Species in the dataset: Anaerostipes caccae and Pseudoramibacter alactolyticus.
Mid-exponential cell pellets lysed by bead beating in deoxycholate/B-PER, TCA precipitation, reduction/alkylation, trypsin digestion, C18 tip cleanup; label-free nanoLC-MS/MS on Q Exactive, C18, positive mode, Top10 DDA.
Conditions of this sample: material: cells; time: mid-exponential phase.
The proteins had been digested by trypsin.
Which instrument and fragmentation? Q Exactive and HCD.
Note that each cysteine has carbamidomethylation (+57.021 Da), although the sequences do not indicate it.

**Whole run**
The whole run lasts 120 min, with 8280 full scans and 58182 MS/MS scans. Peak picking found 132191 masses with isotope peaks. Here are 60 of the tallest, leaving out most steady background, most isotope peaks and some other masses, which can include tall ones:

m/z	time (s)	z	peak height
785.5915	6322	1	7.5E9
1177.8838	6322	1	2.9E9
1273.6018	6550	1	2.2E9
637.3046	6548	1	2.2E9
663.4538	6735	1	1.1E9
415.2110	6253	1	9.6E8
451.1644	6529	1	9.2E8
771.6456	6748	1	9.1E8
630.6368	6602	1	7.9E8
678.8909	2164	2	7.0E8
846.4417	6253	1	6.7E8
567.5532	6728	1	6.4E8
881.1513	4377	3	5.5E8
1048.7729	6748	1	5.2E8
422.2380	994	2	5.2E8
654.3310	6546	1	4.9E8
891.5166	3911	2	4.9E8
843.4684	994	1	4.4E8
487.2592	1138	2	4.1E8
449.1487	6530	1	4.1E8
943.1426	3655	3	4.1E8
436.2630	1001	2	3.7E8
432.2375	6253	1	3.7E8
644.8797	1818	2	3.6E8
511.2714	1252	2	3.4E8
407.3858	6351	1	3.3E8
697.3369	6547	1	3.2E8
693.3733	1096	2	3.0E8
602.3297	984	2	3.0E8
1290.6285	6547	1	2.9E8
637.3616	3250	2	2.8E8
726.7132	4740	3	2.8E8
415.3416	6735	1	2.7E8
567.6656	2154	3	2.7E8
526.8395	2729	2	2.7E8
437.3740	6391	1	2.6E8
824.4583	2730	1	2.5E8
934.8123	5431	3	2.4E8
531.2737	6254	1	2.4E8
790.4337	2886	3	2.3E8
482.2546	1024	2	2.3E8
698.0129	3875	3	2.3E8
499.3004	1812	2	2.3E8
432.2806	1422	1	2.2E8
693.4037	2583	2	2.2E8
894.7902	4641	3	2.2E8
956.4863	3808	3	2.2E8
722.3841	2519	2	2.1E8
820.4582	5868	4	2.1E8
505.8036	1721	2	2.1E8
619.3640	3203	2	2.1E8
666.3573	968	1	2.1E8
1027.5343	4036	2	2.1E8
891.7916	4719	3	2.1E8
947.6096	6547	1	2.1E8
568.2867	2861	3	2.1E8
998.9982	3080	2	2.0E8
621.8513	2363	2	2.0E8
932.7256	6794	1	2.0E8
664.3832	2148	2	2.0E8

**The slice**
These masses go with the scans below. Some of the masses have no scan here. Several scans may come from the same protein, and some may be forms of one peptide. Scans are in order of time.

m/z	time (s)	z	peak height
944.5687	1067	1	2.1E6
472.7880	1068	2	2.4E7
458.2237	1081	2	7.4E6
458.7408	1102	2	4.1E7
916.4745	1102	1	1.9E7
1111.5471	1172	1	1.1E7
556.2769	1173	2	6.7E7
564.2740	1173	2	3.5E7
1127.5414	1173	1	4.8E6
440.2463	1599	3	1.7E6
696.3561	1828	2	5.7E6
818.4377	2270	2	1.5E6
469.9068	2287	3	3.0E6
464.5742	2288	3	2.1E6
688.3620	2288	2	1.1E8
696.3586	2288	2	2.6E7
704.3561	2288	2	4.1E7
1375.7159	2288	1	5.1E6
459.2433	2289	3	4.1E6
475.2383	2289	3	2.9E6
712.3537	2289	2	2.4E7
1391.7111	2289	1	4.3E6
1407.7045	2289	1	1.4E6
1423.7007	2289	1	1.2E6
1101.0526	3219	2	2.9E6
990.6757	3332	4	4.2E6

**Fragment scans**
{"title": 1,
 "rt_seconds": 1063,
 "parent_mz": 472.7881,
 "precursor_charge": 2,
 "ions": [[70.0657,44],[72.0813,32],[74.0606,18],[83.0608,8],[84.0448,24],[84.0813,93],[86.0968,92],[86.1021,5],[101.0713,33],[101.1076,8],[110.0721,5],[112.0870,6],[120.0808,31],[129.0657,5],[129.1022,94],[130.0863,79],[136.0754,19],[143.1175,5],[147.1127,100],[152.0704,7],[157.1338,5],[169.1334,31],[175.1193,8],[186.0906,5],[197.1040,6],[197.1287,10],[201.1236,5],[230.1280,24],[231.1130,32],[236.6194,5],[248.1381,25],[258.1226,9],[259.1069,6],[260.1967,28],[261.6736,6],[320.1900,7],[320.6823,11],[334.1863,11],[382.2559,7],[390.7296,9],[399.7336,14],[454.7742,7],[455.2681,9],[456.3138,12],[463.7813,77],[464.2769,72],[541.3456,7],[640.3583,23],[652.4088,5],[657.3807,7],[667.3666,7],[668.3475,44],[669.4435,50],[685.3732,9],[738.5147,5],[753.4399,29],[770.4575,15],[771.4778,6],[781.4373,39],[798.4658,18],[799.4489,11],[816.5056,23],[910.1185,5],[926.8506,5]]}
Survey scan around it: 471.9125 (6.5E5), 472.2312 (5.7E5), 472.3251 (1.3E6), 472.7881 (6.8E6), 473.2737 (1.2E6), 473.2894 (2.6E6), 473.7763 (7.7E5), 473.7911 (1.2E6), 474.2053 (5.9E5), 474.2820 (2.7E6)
Annotation:
147.1127 → y1 +K
260.1967 → y2 +L
456.3138 → y4 +PV
669.4435 → y6 +GR
816.5056 → y7 +F
685.3732 → b6
798.4658 → b7 +L
399.7336 → b7²⁺
129.1022 → y1-H2O
130.0863 → y1-NH3
652.4088 → y6-NH3
258.1226 → b2-H2O
259.1069 → b2-NH3
236.6194 → b4-NH3²⁺
667.3666 → b6-H2O
668.3475 → b6-NH3
334.1863 → b6-H2O²⁺
781.4373 → b7-NH3
390.7296 → b7-H2O²⁺
101.0713 → a1
248.1381 → a2
657.3807 → a6
463.7813 → precursor-H2O²⁺
464.2769 → precursor-NH3²⁺
169.1334 → internal-PV-CO
197.1287 → internal-PV
70.0657 → immonium P
72.0813 → immonium V
84.0448 → immonium Q-NH3
84.0813 → immonium K-NH3
86.0968 → immonium L/I
101.1076 → immonium K
112.0870 → immonium R-NH3
120.0808 → immonium F
Possible identities:
1. QFGRPVLK, probability 0.95
Source protein: Acyl-CoA dehydrogenase, C-terminal domain protein (HMP0721_1528, E6MHP3)

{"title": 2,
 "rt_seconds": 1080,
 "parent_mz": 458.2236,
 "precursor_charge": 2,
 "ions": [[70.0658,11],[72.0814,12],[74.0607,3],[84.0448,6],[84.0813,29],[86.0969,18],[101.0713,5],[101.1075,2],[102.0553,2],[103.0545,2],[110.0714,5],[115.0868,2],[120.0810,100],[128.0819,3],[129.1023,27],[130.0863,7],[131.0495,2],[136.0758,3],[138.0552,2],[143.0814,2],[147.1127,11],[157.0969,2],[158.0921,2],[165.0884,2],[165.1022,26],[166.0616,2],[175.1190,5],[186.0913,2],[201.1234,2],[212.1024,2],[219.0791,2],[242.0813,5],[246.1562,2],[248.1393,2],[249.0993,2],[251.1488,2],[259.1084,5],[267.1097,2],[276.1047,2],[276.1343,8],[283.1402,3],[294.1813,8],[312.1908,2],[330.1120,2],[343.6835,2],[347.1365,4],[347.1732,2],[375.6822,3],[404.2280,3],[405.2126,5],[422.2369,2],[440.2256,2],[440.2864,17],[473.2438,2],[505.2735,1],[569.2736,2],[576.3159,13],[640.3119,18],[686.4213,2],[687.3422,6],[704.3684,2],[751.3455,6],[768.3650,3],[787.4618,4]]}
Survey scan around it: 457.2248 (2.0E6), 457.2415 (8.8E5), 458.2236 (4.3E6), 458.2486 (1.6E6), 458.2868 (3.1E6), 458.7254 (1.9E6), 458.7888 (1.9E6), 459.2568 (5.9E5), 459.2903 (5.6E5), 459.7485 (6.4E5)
Annotation:
147.1127 → y1 +K
294.1813 → y2 +F
422.2369 → y3 +Q
569.2736 → y4 +M[Oxidation]
640.3119 → y5 +A
768.3650 → y6 +Q
276.1343 → b2 +FQ
347.1732 → b3 +A
129.1023 → y1-H2O
130.0863 → y1-NH3
404.2280 → y3-H2O
405.2126 → y3-NH3
505.2735 → y4-CH4SO
576.3159 → y5-CH4SO
704.3684 → y6-CH4SO
751.3455 → y6-NH3
259.1084 → b2-NH3
248.1393 → a2
219.0791 → internal-AM[Oxidation]
347.1365 → internal-QAM[Oxidation]
84.0448 → immonium Q-NH3
84.0813 → immonium K-NH3
101.0713 → immonium Q
101.1075 → immonium K
120.0810 → immonium F
Possible identities:
1. FQAM[Oxidation]QFK, probability 0.99
Source protein: Acyl-CoA dehydrogenase, C-terminal domain protein (HMP0721_1528, E6MHP3)

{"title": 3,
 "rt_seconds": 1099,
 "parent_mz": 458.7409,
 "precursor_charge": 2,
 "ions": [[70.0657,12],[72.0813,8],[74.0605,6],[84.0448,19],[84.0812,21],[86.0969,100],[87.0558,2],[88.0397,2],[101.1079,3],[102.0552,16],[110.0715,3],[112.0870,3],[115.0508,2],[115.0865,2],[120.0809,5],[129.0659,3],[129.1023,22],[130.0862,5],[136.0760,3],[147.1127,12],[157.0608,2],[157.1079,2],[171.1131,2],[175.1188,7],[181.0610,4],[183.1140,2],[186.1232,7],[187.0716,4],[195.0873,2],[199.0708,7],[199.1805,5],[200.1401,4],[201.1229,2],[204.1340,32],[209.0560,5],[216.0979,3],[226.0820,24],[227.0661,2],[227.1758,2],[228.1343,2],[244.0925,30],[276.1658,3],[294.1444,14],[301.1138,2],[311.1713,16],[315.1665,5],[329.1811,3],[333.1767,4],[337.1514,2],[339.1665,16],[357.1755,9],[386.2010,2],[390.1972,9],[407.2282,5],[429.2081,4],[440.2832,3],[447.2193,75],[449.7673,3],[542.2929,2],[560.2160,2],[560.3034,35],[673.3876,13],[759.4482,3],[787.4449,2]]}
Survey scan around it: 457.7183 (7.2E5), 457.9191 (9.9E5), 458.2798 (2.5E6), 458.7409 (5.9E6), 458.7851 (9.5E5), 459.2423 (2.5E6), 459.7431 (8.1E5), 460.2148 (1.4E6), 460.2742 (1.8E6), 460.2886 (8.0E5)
Annotation:
147.1127 → y1 +K
204.1340 → y2 +G
333.1767 → y3 +E
390.1972 → y4 +G
447.2193 → y5 +G
560.3034 → y6 +L
673.3876 → y7 +L
244.0925 → b2 +EN
357.1755 → b3 +L
129.1023 → y1-H2O
130.0862 → y1-NH3
186.1232 → y2-H2O
315.1665 → y3-H2O
429.2081 → y5-H2O
542.2929 → y6-H2O
226.0820 → b2-H2O
227.0661 → b2-NH3
339.1665 → b3-H2O
102.0552 → a1
216.0979 → a2
329.1811 → a3
115.0508 → internal-GG
171.1131 → internal-LG
187.0716 → internal-GE
199.1805 → internal-LL-CO
200.1401 → internal-NL-CO
227.1758 → internal-LL
228.1343 → internal-NL
301.1138 → internal-GGEG
84.0448 → immonium E-H2O
84.0812 → immonium K-NH3
86.0969 → immonium L/I
87.0558 → immonium N
101.1079 → immonium K
Possible identities:
1. ENLLGGEGK, probability 0.99
Source protein: Acyl-CoA dehydrogenase, C-terminal domain protein (HMP0721_1528, E6MHP3)

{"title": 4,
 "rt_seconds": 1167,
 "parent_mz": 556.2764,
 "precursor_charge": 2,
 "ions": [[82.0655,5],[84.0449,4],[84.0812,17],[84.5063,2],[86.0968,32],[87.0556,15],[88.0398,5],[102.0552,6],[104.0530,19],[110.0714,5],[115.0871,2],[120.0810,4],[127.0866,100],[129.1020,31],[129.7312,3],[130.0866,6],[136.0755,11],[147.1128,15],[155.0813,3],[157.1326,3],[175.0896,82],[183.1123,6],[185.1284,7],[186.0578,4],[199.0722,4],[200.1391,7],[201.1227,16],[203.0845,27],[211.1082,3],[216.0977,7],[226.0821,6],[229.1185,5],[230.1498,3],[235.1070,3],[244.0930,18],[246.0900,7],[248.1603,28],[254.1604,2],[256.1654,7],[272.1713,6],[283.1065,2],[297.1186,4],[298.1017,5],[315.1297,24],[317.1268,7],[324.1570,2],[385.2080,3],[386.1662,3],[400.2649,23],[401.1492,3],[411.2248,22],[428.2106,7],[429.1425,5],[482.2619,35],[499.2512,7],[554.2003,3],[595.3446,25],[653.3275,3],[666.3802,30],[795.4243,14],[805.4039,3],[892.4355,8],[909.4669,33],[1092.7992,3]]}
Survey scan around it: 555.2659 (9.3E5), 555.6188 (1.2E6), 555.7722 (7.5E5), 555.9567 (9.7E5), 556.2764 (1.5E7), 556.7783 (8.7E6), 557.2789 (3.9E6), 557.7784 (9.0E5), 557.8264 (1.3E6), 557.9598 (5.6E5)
Annotation:
147.1128 → y1 +K
248.1603 → y2 +T
411.2248 → y3 +Y
482.2619 → y4 +A
595.3446 → y5 +I
666.3802 → y6 +A
795.4243 → y7 +E
909.4669 → y8 +N
203.0845 → b2 +AM
317.1268 → b3 +N
129.1020 → y1-H2O
130.0866 → y1-NH3
230.1498 → y2-H2O
892.4355 → y8-NH3
429.1425 → b4-NH3
175.0896 → a2
157.1326 → internal-AI-CO
185.1284 → internal-AI
216.0977 → internal-NE-CO
226.0821 → internal-NE-H2O
235.1070 → internal-AY
244.0930 → internal-NE
246.0900 → internal-MN
256.1654 → internal-AIA
297.1186 → internal-NEA-H2O
315.1297 → internal-NEA
385.2080 → internal-EAIA
428.2106 → internal-NEAI
84.0449 → immonium E-H2O
84.0812 → immonium K-NH3
86.0968 → immonium L/I
87.0556 → immonium N
102.0552 → immonium E
104.0530 → immonium M
136.0755 → immonium Y
Possible identities:
1. AMNEAIAYTK, probability 0.99
Source protein: Acyl-CoA dehydrogenase, C-terminal domain protein (HMP0721_1528, E6MHP3)

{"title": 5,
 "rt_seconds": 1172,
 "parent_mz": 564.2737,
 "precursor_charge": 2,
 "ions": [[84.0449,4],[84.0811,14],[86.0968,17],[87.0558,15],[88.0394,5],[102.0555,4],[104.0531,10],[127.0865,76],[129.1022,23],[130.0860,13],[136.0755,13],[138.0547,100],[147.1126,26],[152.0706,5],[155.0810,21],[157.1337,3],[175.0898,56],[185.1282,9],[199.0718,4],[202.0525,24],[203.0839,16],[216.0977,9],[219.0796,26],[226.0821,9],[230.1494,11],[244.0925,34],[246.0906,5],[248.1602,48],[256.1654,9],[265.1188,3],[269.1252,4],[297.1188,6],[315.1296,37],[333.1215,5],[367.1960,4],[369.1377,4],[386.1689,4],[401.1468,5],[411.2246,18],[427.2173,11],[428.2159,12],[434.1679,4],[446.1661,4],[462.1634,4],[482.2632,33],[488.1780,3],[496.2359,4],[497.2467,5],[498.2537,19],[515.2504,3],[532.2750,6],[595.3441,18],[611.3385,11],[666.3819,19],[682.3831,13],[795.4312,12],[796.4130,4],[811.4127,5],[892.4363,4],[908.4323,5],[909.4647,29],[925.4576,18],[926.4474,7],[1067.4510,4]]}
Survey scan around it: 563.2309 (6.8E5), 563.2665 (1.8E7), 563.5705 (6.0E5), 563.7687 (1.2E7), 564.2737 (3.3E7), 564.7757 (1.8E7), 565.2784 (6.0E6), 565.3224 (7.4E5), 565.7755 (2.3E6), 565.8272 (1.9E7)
Compared with scan 4, the neutral mass is about 15.99 Da heavier. Shared peaks include scan 4's y1, y2, y3, y4, y5, y6, y7 and y8. Moved by the same mass: that scan's b2 to 219.0796, b3 to 333.1215.
Annotation:
147.1126 → y1 +K
248.1602 → y2 +T
411.2246 → y3 +Y
482.2632 → y4 +A
595.3441 → y5 +I
666.3819 → y6 +A
795.4312 → y7 +E
909.4647 → y8 +N
219.0796 → b2 +AM[Oxidation]
333.1215 → b3 +N
462.1634 → b4 +E
129.1022 → y1-H2O
130.0860 → y1-NH3
230.1494 → y2-H2O
892.4363 → y8-NH3
155.0810 → b2-CH4SO
269.1252 → b3-CH4SO
434.1679 → a4
532.2750 → precursor-CH4SO²⁺
256.1654 → internal-AIA
297.1188 → internal-NEA-H2O
315.1296 → internal-NEA
428.2159 → internal-NEAI
84.0449 → immonium E-H2O
84.0811 → immonium K-NH3
86.0968 → immonium L/I
87.0558 → immonium N
102.0555 → immonium E
104.0531 → immonium M
136.0755 → immonium Y
Possible identities:
1. AM[Oxidation]NEAIAYTK, probability 0.99
Source protein: Acyl-CoA dehydrogenase, C-terminal domain protein (HMP0721_1528, E6MHP3)

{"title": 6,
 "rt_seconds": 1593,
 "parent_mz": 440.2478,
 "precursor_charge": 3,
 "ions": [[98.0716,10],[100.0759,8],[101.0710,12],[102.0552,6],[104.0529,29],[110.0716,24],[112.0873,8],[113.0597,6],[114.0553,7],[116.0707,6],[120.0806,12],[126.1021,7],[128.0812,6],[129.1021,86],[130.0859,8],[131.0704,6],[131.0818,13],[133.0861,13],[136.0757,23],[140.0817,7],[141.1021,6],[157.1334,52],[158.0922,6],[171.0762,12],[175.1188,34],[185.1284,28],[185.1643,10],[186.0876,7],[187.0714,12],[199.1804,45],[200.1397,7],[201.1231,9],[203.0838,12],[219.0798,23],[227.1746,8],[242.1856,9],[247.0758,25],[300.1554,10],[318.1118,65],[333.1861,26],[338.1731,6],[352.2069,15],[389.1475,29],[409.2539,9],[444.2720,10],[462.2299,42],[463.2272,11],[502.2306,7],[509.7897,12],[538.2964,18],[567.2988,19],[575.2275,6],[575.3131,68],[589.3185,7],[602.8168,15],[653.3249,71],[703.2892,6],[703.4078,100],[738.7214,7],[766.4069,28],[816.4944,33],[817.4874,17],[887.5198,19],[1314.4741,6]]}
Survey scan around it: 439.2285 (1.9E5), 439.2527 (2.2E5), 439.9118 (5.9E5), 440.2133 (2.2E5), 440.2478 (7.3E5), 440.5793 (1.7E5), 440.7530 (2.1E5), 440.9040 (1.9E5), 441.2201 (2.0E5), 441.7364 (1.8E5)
Annotation:
175.1188 → y1 +R
333.1861 → y3 +AS
462.2299 → y4 +E
575.3131 → y5 +I
703.4078 → y6 +K
352.2069 → y6²⁺
816.4944 → y7 +I
887.5198 → y8 +A
444.2720 → y8²⁺
509.7897 → y9²⁺ +M
567.2988 → y10²⁺ +D
602.8168 → y11²⁺ +A
185.1284 → b2 +IA
300.1554 → b3 +D
502.2306 → b5 +MA
158.0922 → y1-NH3
157.1334 → a2
187.0714 → internal-AD
203.0838 → internal-MA
219.0798 → internal-DM-CO
242.1856 → internal-IK
247.0758 → internal-DM
318.1118 → internal-ADM
389.1475 → internal-ADMA
102.0552 → immonium E
104.0529 → immonium M
112.0873 → immonium R-NH3
Possible identities:
1. IADMAIKIEASR with an M+1 precursor, probability 0.99
Source protein: Acyl-CoA dehydrogenase, C-terminal domain protein (HMP0721_1528, E6MHP3)

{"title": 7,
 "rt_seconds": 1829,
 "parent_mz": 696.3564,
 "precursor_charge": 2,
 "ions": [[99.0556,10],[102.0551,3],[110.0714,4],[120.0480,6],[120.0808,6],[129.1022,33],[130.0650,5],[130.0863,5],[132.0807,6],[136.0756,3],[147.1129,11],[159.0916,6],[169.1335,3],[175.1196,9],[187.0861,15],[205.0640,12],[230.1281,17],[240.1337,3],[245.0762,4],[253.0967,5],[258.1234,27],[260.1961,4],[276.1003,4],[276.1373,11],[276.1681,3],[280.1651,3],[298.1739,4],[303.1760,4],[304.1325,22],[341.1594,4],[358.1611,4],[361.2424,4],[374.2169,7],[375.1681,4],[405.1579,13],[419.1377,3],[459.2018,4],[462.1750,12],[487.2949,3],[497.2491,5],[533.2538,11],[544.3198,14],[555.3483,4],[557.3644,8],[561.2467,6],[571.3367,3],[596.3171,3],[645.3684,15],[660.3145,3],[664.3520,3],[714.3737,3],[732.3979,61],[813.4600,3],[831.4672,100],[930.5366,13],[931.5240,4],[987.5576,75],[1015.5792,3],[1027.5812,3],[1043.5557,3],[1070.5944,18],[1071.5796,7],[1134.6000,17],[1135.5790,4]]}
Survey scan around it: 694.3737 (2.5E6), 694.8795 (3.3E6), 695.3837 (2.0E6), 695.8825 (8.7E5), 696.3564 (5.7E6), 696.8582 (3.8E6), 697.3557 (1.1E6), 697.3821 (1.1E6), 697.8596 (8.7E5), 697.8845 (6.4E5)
Annotation:
175.1196 → y1 +R
303.1760 → y2 +Q
374.2169 → y3 +A
487.2949 → y4 +L
544.3198 → y5 +G
645.3684 → y6 +T
732.3979 → y7 +S
831.4672 → y8 +V
930.5366 → y9 +V
987.5576 → y10 +G
1134.6000 → y11 +M[Oxidation]
258.1234 → b2 +AW
405.1579 → b3 +M[Oxidation]
462.1750 → b4 +G
561.2467 → b5 +V
660.3145 → b6 +V
813.4600 → y8-H2O
1070.5944 → y11-CH4SO
341.1594 → b3-CH4SO
497.2491 → b5-CH4SO
596.3171 → b6-CH4SO
230.1281 → a2
533.2538 → a5
205.0640 → internal-M[Oxidation]G
304.1325 → internal-M[Oxidation]GV
159.0916 → immonium W
Possible identities:
1. AWM[Oxidation]GVVSTGLAQR, probability 0.99
Source protein: Acyl-CoA dehydrogenase, C-terminal domain protein (HMP0721_1528, E6MHP3)

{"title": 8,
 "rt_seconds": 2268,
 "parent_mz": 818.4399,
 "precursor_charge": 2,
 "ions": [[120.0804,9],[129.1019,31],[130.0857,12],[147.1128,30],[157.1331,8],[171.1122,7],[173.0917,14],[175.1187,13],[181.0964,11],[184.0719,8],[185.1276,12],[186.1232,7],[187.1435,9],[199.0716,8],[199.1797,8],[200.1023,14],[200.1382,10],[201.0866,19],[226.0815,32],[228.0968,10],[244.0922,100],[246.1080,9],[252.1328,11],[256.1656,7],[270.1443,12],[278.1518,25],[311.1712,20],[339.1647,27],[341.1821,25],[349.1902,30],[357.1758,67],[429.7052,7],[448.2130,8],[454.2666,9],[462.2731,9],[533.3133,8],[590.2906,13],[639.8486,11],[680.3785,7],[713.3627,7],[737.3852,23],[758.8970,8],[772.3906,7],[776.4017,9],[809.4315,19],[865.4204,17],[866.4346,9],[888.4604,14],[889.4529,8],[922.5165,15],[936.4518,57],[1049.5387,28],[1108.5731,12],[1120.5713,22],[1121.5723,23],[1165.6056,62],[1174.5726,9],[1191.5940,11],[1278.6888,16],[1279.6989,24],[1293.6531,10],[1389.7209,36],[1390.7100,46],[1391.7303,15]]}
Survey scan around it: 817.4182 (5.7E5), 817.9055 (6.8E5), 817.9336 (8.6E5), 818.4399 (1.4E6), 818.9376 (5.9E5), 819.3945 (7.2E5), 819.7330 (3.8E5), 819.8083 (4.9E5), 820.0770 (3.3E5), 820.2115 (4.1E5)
Annotation:
147.1128 → y1 +K
278.1518 → y2 +M
349.1902 → y3 +A
462.2731 → y4 +I
533.3133 → y5 +A
680.3785 → y6 +F
922.5165 → y9 +GKG
1108.5731 → y11 +GE
1165.6056 → y12 +G
1278.6888 → y13 +L
639.8486 → y13²⁺
244.0922 → b2 +EN
357.1758 → b3 +L
129.1019 → y1-H2O
130.0857 → y1-NH3
226.0815 → b2-H2O
339.1647 → b3-H2O
157.1331 → internal-AI-CO
171.1122 → internal-LG
185.1276 → internal-AI
186.1232 → internal-GK
256.1656 → internal-AIA
120.0804 → immonium F
1279.6989 → y13 13C
Possible identities:
1. ENLLGGEGKGFAIAMK with an M+1 precursor, probability 0.99
Source protein: Acyl-CoA dehydrogenase, C-terminal domain protein (HMP0721_1528, E6MHP3)

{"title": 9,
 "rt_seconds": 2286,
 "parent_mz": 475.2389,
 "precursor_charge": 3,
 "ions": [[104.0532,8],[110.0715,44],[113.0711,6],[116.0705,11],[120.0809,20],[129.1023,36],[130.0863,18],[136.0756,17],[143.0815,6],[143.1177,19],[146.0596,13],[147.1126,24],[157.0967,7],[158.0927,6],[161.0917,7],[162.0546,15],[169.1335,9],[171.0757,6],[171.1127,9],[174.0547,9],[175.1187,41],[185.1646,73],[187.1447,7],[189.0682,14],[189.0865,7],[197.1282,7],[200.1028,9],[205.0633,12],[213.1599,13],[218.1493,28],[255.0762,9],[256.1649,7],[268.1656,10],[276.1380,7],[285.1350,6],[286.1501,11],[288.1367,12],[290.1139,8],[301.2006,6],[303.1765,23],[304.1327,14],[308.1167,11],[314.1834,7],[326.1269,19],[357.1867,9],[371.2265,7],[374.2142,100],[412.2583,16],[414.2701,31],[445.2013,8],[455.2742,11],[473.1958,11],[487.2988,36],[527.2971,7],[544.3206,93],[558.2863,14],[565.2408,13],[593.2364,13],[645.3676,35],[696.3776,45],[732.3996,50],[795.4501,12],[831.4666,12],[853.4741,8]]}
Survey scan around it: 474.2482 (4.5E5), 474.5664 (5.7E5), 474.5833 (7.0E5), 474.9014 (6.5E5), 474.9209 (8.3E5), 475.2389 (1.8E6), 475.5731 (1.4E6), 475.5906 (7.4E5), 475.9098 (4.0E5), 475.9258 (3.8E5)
Compared with scan 7, the neutral mass is about 32.00 Da heavier. The peaks in common include scan 7's y1, y2, y3, y4, y5, y6, y7 and y8. Moved by the same mass: that scan's b2 to 290.1139, b5 to 593.2364.
Annotation:
175.1187 → y1 +R
303.1765 → y2 +Q
374.2142 → y3 +A
487.2988 → y4 +L
544.3206 → y5 +G
645.3676 → y6 +T
732.3996 → y7 +S
831.4666 → y8 +V
290.1139 → b2 +AW[Dioxidation]
593.2364 → b5 +M[Oxidation]GV
158.0927 → y1-NH3
286.1501 → y2-NH3
357.1867 → y3-NH3
527.2971 → y5-NH3
314.1834 → y6-H2O²⁺
565.2408 → a5
256.1649 → internal-GVV
304.1327 → internal-M[Oxidation]GV
104.0532 → immonium M
Possible identities:
1. AW[Dioxidation]M[Oxidation]GVVSTGLAQR, probability 0.90
Source protein: Acyl-CoA dehydrogenase, C-terminal domain protein (HMP0721_1528, E6MHP3)

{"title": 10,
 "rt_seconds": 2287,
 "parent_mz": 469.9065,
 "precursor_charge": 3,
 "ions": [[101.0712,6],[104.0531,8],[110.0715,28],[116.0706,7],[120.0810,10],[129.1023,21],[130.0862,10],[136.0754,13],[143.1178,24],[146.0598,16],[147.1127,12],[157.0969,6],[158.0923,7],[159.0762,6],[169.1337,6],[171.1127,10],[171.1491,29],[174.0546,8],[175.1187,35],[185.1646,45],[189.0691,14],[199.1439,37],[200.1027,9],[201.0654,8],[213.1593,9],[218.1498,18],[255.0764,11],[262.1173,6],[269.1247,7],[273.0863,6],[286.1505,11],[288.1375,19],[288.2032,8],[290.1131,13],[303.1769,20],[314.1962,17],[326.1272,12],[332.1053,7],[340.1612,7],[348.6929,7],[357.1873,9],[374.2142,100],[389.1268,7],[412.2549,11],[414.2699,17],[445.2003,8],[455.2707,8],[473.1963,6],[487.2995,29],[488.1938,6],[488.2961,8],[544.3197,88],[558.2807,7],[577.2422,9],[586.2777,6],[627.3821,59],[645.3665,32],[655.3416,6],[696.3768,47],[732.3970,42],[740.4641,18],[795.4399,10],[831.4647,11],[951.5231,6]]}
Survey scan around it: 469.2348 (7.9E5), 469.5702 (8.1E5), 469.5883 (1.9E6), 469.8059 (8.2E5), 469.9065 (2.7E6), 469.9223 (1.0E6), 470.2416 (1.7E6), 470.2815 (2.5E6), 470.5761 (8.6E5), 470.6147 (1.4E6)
Compared with scan 9, the neutral mass is about 16.00 Da lighter. The peaks in common include that scan's y1, y2, y3, y4, y5, y6, y7 and y8. Moved by the same mass: that scan's b5 to 577.2422.
Annotation:
175.1187 → y1 +R
303.1769 → y2 +Q
374.2142 → y3 +A
487.2995 → y4 +L
544.3197 → y5 +G
645.3665 → y6 +T
732.3970 → y7 +S
831.4647 → y8 +V
290.1131 → b2 +AW[Dioxidation]
577.2422 → b5 +MGV
158.0923 → y1-NH3
286.1505 → y2-NH3
357.1873 → y3-NH3
262.1173 → a2
288.1375 → internal-MGV
101.0712 → immonium Q
104.0531 → immonium M
Possible identities:
1. AW[Dioxidation]MGVVSTGLAQR, probability 0.85
Source protein: Acyl-CoA dehydrogenase, C-terminal domain protein (HMP0721_1528, E6MHP3)

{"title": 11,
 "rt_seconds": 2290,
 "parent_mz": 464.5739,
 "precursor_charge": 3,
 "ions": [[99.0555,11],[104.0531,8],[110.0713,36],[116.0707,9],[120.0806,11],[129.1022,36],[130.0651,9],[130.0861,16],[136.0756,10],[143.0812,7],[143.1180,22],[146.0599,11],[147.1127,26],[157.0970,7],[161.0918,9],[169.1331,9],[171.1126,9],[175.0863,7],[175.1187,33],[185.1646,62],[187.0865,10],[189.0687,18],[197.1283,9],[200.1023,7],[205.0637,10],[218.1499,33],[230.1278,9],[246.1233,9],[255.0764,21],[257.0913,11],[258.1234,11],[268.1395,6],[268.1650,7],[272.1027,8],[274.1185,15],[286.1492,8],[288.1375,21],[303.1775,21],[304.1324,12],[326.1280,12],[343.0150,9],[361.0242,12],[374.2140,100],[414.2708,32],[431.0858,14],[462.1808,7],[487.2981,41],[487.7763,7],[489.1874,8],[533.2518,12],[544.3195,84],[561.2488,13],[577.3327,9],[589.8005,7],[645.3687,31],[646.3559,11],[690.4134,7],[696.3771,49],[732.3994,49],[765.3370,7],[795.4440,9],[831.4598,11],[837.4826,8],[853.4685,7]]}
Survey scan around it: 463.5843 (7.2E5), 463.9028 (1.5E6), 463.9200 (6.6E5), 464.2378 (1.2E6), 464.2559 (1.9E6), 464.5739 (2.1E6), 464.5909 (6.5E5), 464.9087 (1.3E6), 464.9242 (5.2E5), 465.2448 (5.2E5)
The same neutral mass as scan 7, at another charge, but 8 min later. Shared peaks include scan 7's y1, y2, y3, y4, y5, y6, y7 and y8.
Annotation:
175.1187 → y1 +R
303.1775 → y2 +Q
374.2140 → y3 +A
487.2981 → y4 +L
544.3195 → y5 +G
645.3687 → y6 +T
732.3994 → y7 +S
831.4598 → y8 +V
258.1234 → b2 +AW
462.1808 → b4 +M[Oxidation]G
561.2488 → b5 +V
286.1492 → y2-NH3
230.1278 → a2
533.2518 → a5
304.1324 → internal-M[Oxidation]GV
104.0531 → immonium M
Possible identities:
1. AWM[Oxidation]GVVSTGLAQR, probability 0.95
Source protein: Acyl-CoA dehydrogenase, C-terminal domain protein (HMP0721_1528, E6MHP3)

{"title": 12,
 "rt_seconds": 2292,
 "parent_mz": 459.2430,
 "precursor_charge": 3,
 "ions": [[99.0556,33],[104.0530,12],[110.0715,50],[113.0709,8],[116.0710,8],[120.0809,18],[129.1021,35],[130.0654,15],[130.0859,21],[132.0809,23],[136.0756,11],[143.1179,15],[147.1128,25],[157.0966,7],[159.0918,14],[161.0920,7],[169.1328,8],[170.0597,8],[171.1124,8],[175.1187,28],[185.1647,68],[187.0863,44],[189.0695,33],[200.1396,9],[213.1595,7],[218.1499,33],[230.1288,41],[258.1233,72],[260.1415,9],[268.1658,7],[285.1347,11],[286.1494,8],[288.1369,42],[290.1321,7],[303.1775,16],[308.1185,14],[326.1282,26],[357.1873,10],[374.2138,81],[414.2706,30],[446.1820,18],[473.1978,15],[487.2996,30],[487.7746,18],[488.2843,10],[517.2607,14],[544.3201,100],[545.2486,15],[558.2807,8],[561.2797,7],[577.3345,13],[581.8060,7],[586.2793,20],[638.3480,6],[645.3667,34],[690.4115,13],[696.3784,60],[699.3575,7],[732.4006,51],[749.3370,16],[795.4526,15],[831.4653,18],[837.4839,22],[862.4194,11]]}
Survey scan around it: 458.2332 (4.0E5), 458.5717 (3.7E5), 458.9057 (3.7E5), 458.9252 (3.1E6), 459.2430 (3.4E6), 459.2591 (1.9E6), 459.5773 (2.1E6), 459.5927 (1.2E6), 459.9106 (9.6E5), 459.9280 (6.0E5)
Against scan 7, the neutral mass is about 15.99 Da lighter. The peaks in common include scan 7's y1, y2, y3, y4, y5, y6, y7 and y8. Shifted by that mass: that scan's b4 to 446.1820, b5 to 545.2486.
Annotation:
175.1187 → y1 +R
303.1775 → y2 +Q
374.2138 → y3 +A
487.2996 → y4 +L
544.3201 → y5 +G
645.3667 → y6 +T
732.4006 → y7 +S
831.4653 → y8 +V
258.1233 → b2 +AW
446.1820 → b4 +MG
545.2486 → b5 +V
286.1494 → y2-NH3
357.1873 → y3-NH3
230.1288 → a2
517.2607 → a5
288.1369 → internal-MGV
104.0530 → immonium M
159.0918 → immonium W
Possible identities:
1. AWMGVVSTGLAQR, probability 0.99
Source protein: Acyl-CoA dehydrogenase, C-terminal domain protein (HMP0721_1528, E6MHP3)

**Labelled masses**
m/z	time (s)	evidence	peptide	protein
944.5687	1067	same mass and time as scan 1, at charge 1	QFGRPVLK	Acyl-CoA dehydrogenase, C-terminal domain protein (E6MHP3)
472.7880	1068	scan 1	QFGRPVLK	Acyl-CoA dehydrogenase, C-terminal domain protein (E6MHP3)
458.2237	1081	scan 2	FQAM[Oxidation]QFK	Acyl-CoA dehydrogenase, C-terminal domain protein (E6MHP3)
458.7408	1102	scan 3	ENLLGGEGK	Acyl-CoA dehydrogenase, C-terminal domain protein (E6MHP3)
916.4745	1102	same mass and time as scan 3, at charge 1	ENLLGGEGK	Acyl-CoA dehydrogenase, C-terminal domain protein (E6MHP3)
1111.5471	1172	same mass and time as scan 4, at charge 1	AMNEAIAYTK	Acyl-CoA dehydrogenase, C-terminal domain protein (E6MHP3)
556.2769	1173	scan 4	AMNEAIAYTK	Acyl-CoA dehydrogenase, C-terminal domain protein (E6MHP3)
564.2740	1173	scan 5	AM[Oxidation]NEAIAYTK	Acyl-CoA dehydrogenase, C-terminal domain protein (E6MHP3)
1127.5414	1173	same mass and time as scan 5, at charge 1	AM[Oxidation]NEAIAYTK	Acyl-CoA dehydrogenase, C-terminal domain protein (E6MHP3)
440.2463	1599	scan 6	IADMAIKIEASR with an M+1 precursor	Acyl-CoA dehydrogenase, C-terminal domain protein (E6MHP3)
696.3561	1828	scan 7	AWM[Oxidation]GVVSTGLAQR	Acyl-CoA dehydrogenase, C-terminal domain protein (E6MHP3)
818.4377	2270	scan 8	ENLLGGEGKGFAIAMK with an M+1 precursor	Acyl-CoA dehydrogenase, C-terminal domain protein (E6MHP3)
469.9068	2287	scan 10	AW[Dioxidation]MGVVSTGLAQR	Acyl-CoA dehydrogenase, C-terminal domain protein (E6MHP3)
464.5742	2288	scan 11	AWM[Oxidation]GVVSTGLAQR	Acyl-CoA dehydrogenase, C-terminal domain protein (E6MHP3)
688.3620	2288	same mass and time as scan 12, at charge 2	AWMGVVSTGLAQR	Acyl-CoA dehydrogenase, C-terminal domain protein (E6MHP3)
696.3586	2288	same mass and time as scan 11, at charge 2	AWM[Oxidation]GVVSTGLAQR	Acyl-CoA dehydrogenase, C-terminal domain protein (E6MHP3)
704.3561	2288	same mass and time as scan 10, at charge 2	AW[Dioxidation]MGVVSTGLAQR	Acyl-CoA dehydrogenase, C-terminal domain protein (E6MHP3)
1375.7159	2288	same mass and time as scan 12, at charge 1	AWMGVVSTGLAQR	Acyl-CoA dehydrogenase, C-terminal domain protein (E6MHP3)
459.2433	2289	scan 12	AWMGVVSTGLAQR	Acyl-CoA dehydrogenase, C-terminal domain protein (E6MHP3)
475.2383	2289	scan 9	AW[Dioxidation]M[Oxidation]GVVSTGLAQR	Acyl-CoA dehydrogenase, C-terminal domain protein (E6MHP3)
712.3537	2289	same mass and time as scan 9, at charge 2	AW[Dioxidation]M[Oxidation]GVVSTGLAQR	Acyl-CoA dehydrogenase, C-terminal domain protein (E6MHP3)
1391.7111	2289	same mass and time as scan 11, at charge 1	AWM[Oxidation]GVVSTGLAQR	Acyl-CoA dehydrogenase, C-terminal domain protein (E6MHP3)
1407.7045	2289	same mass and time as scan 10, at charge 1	AW[Dioxidation]MGVVSTGLAQR	Acyl-CoA dehydrogenase, C-terminal domain protein (E6MHP3)
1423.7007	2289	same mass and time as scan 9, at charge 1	AW[Dioxidation]M[Oxidation]GVVSTGLAQR	Acyl-CoA dehydrogenase, C-terminal domain protein (E6MHP3)
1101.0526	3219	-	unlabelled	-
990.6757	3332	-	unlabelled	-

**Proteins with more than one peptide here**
- Scans 1, 2, 3, 4, 5, 6, 7, 8, 9, 10, 11 and 12: 7 peptides of Acyl-CoA dehydrogenase, C-terminal domain protein (HMP0721_1528, E6MHP3). These scans cover residues 221-236, 243-265 and 269-295 of its 380 residues.